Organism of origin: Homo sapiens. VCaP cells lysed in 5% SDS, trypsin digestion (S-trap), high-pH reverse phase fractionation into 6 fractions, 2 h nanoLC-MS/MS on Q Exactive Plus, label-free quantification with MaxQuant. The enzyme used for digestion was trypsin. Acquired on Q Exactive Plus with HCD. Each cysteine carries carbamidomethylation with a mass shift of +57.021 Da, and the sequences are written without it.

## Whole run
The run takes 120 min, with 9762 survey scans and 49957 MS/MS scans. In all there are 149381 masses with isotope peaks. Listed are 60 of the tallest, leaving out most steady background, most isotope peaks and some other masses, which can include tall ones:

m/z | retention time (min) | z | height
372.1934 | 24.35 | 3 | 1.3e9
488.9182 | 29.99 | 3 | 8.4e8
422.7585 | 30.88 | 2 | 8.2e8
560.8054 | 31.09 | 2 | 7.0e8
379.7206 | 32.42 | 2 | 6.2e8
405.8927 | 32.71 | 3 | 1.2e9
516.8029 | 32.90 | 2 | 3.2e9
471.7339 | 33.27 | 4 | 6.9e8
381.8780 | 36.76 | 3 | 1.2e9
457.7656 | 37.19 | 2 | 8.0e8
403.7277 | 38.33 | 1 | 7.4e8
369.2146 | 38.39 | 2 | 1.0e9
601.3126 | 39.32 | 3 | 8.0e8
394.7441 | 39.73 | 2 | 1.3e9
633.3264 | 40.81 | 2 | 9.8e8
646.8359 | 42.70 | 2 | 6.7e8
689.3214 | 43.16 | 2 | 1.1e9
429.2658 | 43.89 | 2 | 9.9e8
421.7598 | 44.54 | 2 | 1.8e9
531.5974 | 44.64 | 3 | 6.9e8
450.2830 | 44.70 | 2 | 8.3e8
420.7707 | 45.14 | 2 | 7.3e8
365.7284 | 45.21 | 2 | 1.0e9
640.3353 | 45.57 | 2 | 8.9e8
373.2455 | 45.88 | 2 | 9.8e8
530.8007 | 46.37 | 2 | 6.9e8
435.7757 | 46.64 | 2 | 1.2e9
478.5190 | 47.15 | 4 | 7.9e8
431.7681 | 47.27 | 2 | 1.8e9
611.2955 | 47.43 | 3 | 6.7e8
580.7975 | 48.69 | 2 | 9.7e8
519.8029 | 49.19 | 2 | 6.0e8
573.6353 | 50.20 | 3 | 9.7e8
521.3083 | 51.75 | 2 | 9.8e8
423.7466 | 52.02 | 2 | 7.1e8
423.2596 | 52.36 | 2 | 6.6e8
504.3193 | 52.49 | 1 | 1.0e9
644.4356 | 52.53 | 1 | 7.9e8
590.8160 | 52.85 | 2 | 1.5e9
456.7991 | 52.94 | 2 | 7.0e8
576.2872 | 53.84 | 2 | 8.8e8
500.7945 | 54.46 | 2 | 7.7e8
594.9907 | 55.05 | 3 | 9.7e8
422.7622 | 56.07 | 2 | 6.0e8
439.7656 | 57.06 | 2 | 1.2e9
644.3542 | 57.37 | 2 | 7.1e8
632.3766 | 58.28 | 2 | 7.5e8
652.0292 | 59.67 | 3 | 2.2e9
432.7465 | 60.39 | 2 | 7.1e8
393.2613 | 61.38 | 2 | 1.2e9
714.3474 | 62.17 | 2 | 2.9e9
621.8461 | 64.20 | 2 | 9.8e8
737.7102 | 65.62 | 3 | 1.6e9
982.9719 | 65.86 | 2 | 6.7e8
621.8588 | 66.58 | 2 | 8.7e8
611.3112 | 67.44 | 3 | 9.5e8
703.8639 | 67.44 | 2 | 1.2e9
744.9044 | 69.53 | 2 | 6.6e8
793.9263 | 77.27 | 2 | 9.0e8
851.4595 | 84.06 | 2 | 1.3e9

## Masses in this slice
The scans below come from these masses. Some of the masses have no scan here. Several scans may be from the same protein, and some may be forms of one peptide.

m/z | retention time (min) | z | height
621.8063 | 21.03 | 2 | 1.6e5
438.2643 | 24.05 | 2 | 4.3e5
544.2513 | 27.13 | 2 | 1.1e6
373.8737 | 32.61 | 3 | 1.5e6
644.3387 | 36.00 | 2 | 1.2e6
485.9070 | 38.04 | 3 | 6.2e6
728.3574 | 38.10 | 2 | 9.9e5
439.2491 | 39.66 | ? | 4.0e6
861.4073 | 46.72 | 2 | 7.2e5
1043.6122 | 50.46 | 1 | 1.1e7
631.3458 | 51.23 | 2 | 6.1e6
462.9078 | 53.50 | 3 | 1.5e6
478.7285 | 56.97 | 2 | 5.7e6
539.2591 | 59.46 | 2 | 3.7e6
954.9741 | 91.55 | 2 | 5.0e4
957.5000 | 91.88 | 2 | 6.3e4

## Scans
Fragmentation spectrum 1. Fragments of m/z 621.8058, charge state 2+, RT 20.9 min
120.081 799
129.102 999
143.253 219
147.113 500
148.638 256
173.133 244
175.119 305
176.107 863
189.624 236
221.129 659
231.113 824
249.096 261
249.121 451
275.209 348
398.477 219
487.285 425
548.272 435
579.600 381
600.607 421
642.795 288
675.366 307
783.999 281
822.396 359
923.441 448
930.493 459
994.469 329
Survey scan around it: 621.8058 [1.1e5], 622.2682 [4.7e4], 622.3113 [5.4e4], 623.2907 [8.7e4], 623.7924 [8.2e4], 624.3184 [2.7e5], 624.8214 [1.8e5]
Identified fragments: y1-H2O = 129.102; b2-H2O = 231.113; Imm-F = 120.081; a2 = 221.129; y1 = 147.113; b2 = 249.121; y8 = 923.441; y10^2 = 548.272; y4 = 487.285; y7 = 822.396; y2 = 275.209; y9 = 994.469; y6 = 675.366
Sequences that fit: {"FTATM[Oxidation]STPDKK": 0.99}
Protein: Protein lin-9 homolog (LIN9, Q5TKA1)

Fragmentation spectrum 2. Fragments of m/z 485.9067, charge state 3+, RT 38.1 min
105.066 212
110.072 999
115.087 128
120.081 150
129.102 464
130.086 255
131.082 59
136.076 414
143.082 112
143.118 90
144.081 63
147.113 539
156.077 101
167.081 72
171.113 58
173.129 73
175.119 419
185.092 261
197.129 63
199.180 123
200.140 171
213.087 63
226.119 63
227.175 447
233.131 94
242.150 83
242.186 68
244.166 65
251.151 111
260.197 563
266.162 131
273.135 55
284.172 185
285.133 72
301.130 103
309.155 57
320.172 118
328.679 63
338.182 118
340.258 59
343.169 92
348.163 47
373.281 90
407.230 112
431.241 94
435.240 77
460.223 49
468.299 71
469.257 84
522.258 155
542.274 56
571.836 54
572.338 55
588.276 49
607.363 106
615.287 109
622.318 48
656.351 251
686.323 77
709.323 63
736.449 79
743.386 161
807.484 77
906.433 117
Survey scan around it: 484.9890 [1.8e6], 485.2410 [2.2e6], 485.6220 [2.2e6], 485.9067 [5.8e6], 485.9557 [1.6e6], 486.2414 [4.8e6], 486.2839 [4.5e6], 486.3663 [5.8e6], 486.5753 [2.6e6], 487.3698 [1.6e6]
Identified fragments: Imm-H = 110.072; y1 = 147.113; y1-H2O = 129.102; Imm-Y = 136.076; a2 = 185.092; y1-NH3 = 130.086; y5 = 656.351; y2 = 284.172; y6 = 743.386; y8^2 = 522.258; Imm-F = 120.081; y2-H2O = 266.162; int(SIH-H2O) = 320.172; int(SIH) = 338.182; int(IH) = 251.151; int(HY) = 301.130; y3 = 431.241; int(FH) = 285.133; b2 = 213.087; y5^2 = 328.679; int(PQ) = 226.119; y4-NH3 = 542.274; int(HY-CO) = 273.135; int(SPQF) = 460.223; y10^2 = 622.318; b6-H2O^2 = 348.163
Sequences that fit: {"DPSIHYSPQFHK": 0.99}
Protein: Protein YIPF2 (YIPF2, Q9BWQ6)

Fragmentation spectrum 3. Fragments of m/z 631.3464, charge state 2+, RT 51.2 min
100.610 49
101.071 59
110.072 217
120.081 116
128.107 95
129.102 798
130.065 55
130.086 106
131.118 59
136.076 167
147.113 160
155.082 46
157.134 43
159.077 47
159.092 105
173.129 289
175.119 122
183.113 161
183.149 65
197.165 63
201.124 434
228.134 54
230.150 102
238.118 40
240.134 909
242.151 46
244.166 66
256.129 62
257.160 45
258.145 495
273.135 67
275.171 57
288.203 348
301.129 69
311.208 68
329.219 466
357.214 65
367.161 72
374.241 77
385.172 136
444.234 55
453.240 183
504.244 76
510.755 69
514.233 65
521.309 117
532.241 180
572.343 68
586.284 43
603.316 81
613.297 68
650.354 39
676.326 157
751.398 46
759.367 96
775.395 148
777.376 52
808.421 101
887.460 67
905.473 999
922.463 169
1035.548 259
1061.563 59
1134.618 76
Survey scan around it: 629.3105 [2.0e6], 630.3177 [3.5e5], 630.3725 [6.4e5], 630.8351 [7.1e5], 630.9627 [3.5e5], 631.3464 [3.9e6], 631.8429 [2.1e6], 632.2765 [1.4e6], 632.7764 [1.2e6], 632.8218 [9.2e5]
Identified fragments: y8 = 905.473; b3-H2O = 240.134; y1-H2O = 129.102; b3 = 258.145; a4 = 329.219; b2 = 201.124; a2 = 173.129; y8^2 = 453.240; int(PGTEF) = 532.241; b2-H2O = 183.113; y1 = 147.113; int(PGTE) = 385.172; y4 = 521.309; Imm-F = 120.081; y1-NH3 = 130.086; a3 = 230.150; y7 = 808.421; y3 = 374.241; int(EFVQ) = 504.244; y8-H2O = 887.460; b4 = 357.214; int(PGT) = 256.129; Imm-Q = 101.071; y10 = 1061.563; y2 = 275.171; y8-H2O^2 = 444.234; int(VQ) = 228.134; int(TG) = 159.077; int(PG) = 155.082; y6 = 751.398; y2-H2O = 257.160; int(PGT-H2O) = 238.118; y5 = 650.354
Sequences that fit: {"VTGVPGTEFVQK": 0.99}
Protein: Mitogen-activated protein kinase 13 (MAPK13, O15264)

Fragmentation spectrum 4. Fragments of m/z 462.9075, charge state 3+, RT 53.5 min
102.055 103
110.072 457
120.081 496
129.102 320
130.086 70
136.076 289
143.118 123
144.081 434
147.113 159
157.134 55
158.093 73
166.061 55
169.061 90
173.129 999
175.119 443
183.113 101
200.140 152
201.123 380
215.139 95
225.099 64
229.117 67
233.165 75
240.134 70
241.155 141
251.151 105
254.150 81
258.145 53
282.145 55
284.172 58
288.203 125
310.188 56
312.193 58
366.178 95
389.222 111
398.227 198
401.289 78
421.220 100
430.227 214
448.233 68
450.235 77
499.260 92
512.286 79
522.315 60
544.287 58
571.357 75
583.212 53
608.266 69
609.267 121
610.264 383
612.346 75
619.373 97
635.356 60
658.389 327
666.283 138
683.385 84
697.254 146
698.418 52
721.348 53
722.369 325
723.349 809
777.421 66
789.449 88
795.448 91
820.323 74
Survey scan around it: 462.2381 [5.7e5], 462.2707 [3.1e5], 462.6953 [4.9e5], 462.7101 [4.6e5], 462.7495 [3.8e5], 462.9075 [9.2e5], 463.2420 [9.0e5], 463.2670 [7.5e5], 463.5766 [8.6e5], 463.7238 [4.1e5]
Identified fragments: Imm-H = 110.072; y1 = 175.119; y6-CH4SO = 658.389; y7^2 = 430.227; y7-CH4SO^2 = 398.227; y2 = 288.203; a1 = 102.055; y7-H2O^2 = 421.220; y7-CH4SO = 795.448; b2-H2O = 169.061; y9-CH4SO^2 = 512.286; y3 = 401.289; y5-CH4SO = 571.357; y1-NH3 = 158.093; y5 = 635.356; y9^2 = 544.287; b3-H2O = 282.145
Sequences that fit: {"EGLDIHSSM[Oxidation]ILR": 0.99}
Protein: Zinc finger ZZ-type and EF-hand domain-containing protein 1 (ZZEF1, O43149)

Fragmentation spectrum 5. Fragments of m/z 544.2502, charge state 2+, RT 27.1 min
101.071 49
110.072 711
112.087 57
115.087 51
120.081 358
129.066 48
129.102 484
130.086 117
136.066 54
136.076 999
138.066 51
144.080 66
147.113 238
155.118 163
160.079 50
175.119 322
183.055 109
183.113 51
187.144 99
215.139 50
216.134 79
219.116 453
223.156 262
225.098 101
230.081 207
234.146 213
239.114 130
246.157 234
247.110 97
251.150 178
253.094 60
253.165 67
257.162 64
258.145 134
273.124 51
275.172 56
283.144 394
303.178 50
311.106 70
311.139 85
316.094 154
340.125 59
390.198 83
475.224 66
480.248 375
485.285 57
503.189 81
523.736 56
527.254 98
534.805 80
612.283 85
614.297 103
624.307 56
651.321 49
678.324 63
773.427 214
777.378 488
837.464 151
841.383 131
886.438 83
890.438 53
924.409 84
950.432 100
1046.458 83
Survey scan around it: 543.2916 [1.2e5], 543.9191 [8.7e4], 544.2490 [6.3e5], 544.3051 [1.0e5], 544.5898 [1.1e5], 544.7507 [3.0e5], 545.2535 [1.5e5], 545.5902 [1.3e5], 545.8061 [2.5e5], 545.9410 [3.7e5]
Identified fragments: Imm-Y = 136.076; Imm-H = 110.072; y1-H2O = 129.102; a2 = 283.144; Imm-F = 120.081; y1 = 147.113; y2-NH3 = 258.145; y1-NH3 = 130.086; y4 = 527.254; b2 = 311.139; y3 = 390.198; int(YSHD) = 503.189; y2-H2O = 257.162; int(SHD) = 340.125; y2 = 275.172; Imm-Q = 101.071
Sequences that fit: {"YFYSHDQK": 0.90}
Protein: Isoform 3 of E3 SUMO-protein ligase ZNF451 (ZNF451, Q9Y4E5-4)

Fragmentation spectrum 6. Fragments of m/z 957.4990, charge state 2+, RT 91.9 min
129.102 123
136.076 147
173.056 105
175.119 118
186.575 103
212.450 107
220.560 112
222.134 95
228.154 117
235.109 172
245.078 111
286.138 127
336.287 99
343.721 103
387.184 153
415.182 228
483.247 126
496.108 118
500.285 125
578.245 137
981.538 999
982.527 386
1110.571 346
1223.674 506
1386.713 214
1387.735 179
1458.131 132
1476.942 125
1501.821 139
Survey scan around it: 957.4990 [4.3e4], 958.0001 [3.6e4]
Identified fragments: y9 = 981.538; y11 = 1223.674; y10 = 1110.571; b4 = 415.182; y12 = 1386.713; a4 = 387.184; Imm-Y = 136.076; b3 = 286.138; y1 = 175.119; int(DE) = 245.078; int(GD) = 173.056
Sequences that fit: {"IGDELYLEPLED[Dehydrated]GLSLR": 0.30, "IGDELYLEPLE[Dehydrated]DGLSLR": 0.05, "something unlisted": 0.65}
Same sequence; the site is what is uncertain.
Protein: Cell cycle checkpoint control protein RAD9A (RAD9A, Q99638), if the peptide is right

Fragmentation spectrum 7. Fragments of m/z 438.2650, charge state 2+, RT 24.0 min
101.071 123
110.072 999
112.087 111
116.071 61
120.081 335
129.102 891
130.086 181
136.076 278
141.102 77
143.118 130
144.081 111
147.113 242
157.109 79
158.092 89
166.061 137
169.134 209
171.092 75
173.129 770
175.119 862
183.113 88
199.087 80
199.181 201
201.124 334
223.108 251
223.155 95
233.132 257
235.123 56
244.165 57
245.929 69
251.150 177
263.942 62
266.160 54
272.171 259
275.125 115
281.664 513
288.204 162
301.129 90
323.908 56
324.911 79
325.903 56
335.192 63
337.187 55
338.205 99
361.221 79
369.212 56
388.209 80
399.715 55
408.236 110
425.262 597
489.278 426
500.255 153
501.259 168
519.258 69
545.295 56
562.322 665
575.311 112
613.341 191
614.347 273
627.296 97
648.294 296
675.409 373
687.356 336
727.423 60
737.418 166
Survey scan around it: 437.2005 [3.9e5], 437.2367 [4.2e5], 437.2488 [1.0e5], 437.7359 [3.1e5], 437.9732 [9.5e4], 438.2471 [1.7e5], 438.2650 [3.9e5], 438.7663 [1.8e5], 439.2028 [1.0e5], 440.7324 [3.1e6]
Identified fragments: Imm-H = 110.072; y1 = 175.119; a2 = 173.129; y4 = 562.322; y3 = 425.262; y4^2 = 281.664; y5 = 675.409; b2 = 201.124; int(IH) = 251.150; y2 = 288.204; int(HH) = 275.125; Imm-R-NH3 = 112.087; y3-NH3 = 408.236; y5^2 = 338.205; int(IH-CO) = 223.155; y1-NH3 = 158.092; b2-H2O = 183.113; int(IHH) = 388.209; y1-H2O = 157.109; y4-NH3 = 545.295
Sequences that fit: {"SLIHHIR": 0.98}
Protein: Bombesin receptor-activated protein C6orf89 (C6orf89, Q6UWU4)

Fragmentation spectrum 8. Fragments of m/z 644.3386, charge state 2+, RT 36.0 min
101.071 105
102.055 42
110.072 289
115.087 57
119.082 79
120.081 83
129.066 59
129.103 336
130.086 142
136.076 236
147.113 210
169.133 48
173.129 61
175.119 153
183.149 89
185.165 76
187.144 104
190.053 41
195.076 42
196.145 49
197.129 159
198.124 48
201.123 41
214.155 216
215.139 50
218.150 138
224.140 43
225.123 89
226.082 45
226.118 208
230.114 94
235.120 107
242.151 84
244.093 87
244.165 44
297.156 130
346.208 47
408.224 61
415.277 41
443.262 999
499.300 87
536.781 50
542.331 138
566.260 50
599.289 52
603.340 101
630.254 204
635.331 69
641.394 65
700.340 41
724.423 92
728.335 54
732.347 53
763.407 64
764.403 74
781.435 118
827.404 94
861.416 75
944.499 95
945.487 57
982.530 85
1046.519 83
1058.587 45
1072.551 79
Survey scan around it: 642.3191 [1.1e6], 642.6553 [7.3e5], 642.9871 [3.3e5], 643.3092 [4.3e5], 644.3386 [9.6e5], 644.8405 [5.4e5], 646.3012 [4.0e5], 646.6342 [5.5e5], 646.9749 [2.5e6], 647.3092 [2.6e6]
Identified fragments: y4 = 443.262; y1-H2O = 129.103; a2 = 214.155; y1 = 147.113; int(PQ) = 226.118; b6-NH3 = 630.254; int(VP) = 197.129; y1-NH3 = 130.086; y5 = 542.331; y2 = 218.150; int(PQA) = 297.156; a1 = 101.071; b8-H2O = 827.404; b2-NH3 = 225.123; y10-CH4SO = 982.530; b2 = 242.151; p-H2O^2 = 635.331; y6 = 641.394; b7-H2O = 728.335; int(VP-CO) = 169.133; int(PQ-CO) = 198.124; y3 = 346.208; b2-H2O = 224.140; y2-NH3 = 201.123
Sequences that fit: {"QLGSNM[Oxidation]VVPQAK": 0.90}
Protein: Zinc finger ZZ-type and EF-hand domain-containing protein 1 (ZZEF1, O43149)

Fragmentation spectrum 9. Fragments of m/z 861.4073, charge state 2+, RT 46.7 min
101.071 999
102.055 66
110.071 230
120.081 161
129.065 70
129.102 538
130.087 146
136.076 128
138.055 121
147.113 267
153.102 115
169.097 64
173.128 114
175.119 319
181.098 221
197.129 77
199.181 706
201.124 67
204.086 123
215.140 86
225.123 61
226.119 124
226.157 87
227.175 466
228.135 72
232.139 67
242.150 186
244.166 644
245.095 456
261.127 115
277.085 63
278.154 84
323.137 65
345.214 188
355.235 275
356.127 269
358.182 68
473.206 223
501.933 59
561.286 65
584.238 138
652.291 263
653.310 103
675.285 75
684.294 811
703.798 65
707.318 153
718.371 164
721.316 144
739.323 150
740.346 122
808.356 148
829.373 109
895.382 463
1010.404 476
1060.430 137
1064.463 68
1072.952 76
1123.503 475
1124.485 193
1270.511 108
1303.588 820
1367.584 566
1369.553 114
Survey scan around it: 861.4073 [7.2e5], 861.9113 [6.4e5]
Identified fragments: Imm-Q = 101.071; y12-CH4SO = 1303.588; y12^2 = 684.294; a2 = 199.181; y2 = 244.166; y12 = 1367.584; y1-H2O = 129.102; y9 = 1010.404; y10 = 1123.503; b2 = 227.175; y8 = 895.382; int(PM[Oxidation]) = 245.095; b3 = 355.235; y1 = 147.113; y12-CH4SO^2 = 652.291; int(PM[Oxidation]LD) = 473.206; y3 = 345.214; int(LQ) = 242.150; y13-H2O^2 = 739.323; y7 = 808.356; y1-NH3 = 130.087; y6 = 721.316; int(QP) = 226.119; int(M[Oxidation]L) = 261.127; y11 = 1270.511; y2-H2O = 226.157; y12-H2O^2 = 675.285; int(PM[Oxidation]L) = 358.182; Imm-E = 102.055; y5 = 561.286
Sequences that fit: {"ILQPM[Oxidation]LDSSCSETPK": 0.99}
Protein: Homeobox protein PKNOX1 (PKNOX1, P55347)

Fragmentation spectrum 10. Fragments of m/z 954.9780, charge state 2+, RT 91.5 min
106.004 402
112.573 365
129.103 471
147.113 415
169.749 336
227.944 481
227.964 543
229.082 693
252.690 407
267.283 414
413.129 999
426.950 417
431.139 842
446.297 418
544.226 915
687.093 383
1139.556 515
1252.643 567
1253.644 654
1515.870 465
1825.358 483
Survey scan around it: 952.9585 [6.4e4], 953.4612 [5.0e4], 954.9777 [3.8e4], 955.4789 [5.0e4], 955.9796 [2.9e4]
Identified fragments: b4-H2O = 413.129; b5 = 544.226; b4 = 431.139; b2 = 229.082; y11+i = 1253.644; y11 = 1252.643; y10 = 1139.556; y1-H2O = 129.103; y4 = 446.297; y1 = 147.113
Sequences that fit: {"[Formyl]-EASDIILTDDNFTSIVK": 0.40, "something unlisted": 0.60}
Protein: Plasma membrane calcium-transporting ATPase 1 (ATP2B1, P20020) (or a close relative), if the peptide is right

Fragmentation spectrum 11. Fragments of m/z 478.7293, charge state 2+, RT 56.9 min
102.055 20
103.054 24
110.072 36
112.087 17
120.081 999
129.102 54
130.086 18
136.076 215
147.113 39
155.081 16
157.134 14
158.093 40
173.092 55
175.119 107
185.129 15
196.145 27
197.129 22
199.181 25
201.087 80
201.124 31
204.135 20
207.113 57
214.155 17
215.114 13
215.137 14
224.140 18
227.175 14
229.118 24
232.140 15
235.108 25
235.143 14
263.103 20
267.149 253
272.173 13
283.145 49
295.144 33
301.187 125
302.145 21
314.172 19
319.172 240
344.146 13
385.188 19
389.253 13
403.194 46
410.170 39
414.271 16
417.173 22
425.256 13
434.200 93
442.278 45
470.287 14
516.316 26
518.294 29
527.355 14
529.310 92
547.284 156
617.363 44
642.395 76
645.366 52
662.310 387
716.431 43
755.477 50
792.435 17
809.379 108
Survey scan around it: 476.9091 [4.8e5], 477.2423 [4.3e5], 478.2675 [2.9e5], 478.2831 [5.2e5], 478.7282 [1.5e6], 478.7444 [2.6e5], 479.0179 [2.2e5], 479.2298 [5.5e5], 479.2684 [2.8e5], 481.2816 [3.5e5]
Identified fragments: Imm-F = 120.081; y6 = 662.310; a2 = 267.149; y3 = 319.172; y5 = 547.284; y7 = 809.379; y1 = 175.119; y4 = 434.200; y1-NH3 = 158.093; b3 = 410.170; b2 = 295.144; int(DI-CO) = 201.124; int(FD-CO) = 235.108; int(DI) = 229.118; y4-NH3 = 417.173; y3-NH3 = 302.145; int(FD) = 263.103; Imm-R-NH3 = 112.087; y2 = 232.140; y2-NH3 = 215.114; int(DID) = 344.146
Sequences that fit: {"FFDIDSGR": 0.99}
Protein: Plasma membrane calcium-transporting ATPase 1 (ATP2B1, P20020) (or a close relative)

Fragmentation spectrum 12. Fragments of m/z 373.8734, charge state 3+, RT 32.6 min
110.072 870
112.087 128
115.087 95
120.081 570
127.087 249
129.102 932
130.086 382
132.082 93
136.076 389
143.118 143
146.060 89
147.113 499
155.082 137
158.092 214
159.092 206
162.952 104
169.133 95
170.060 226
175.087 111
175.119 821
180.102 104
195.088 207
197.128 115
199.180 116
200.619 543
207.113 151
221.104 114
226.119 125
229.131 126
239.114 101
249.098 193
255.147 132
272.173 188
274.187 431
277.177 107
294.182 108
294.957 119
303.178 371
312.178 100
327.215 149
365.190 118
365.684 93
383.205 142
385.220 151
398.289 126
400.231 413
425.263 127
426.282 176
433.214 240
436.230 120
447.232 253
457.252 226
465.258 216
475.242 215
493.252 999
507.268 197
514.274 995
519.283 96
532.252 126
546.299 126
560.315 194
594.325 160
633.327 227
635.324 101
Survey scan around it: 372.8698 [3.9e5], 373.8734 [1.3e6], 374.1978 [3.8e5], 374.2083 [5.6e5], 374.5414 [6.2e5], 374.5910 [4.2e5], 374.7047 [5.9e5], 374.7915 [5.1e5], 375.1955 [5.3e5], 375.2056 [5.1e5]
Identified fragments: b6 = 493.252; y6 = 514.274; Imm-H = 110.072; y1 = 175.119; y4^2 = 200.619; y4 = 400.231; y3 = 303.178; int(GP-CO) = 127.087; y5 = 457.252; a6 = 465.258; b6-H2O = 475.242; y1-NH3 = 158.092; b2 = 195.088; y4-NH3 = 383.205; int(GP) = 155.082; Imm-R-NH3 = 112.087; y5^2 = 229.131; int(PGA) = 226.119; b5 = 436.230; b4 = 365.190
Sequences that fit: {"HGLGAGLGGPGAR": 0.99}
Protein: DDB1- and CUL4-associated factor 10 (DCAF10, Q5QP82)

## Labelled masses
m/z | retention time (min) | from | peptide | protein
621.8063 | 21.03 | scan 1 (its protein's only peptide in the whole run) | FTATM[Oxidation]STPDKK | LIN9 (rests on one peptide)
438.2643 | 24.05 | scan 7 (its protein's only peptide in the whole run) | SLIHHIR | C6orf89 (rests on one peptide)
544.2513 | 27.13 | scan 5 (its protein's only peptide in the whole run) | YFYSHDQK | ZNF451 (rests on one peptide)
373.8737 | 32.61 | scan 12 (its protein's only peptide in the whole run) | HGLGAGLGGPGAR | DCAF10 (rests on one peptide)
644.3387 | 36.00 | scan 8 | QLGSNM[Oxidation]VVPQAK | ZZEF1
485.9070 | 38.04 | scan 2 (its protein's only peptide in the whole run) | DPSIHYSPQFHK | YIPF2 (rests on one peptide)
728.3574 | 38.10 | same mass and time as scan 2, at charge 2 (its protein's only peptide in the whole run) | DPSIHYSPQFHK | YIPF2 (rests on one peptide)
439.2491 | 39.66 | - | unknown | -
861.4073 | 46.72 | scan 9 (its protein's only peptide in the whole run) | ILQPM[Oxidation]LDSSCSETPK | PKNOX1 (rests on one peptide)
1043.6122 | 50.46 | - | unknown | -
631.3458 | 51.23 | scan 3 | VTGVPGTEFVQK | MAPK13
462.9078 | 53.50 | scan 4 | EGLDIHSSM[Oxidation]ILR | ZZEF1
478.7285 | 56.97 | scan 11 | FFDIDSGR | ATP2B1 (or a close relative)
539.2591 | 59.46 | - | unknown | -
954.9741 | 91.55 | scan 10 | [Formyl]-EASDIILTDDNFTSIVK (only a guess) | ATP2B1 (or a close relative), if the peptide is right
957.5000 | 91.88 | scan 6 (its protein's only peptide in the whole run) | IGDELYLEPLED[Dehydrated]GLSLR (only a guess) | RAD9A, if the peptide is right (rests on one peptide)

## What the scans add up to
- Scans 4 and 8: 2 peptides of Zinc finger ZZ-type and EF-hand domain-containing protein 1 (ZZEF1, O43149). These scans cover residues 177-188 and 1229-1240 of its 2961 residues.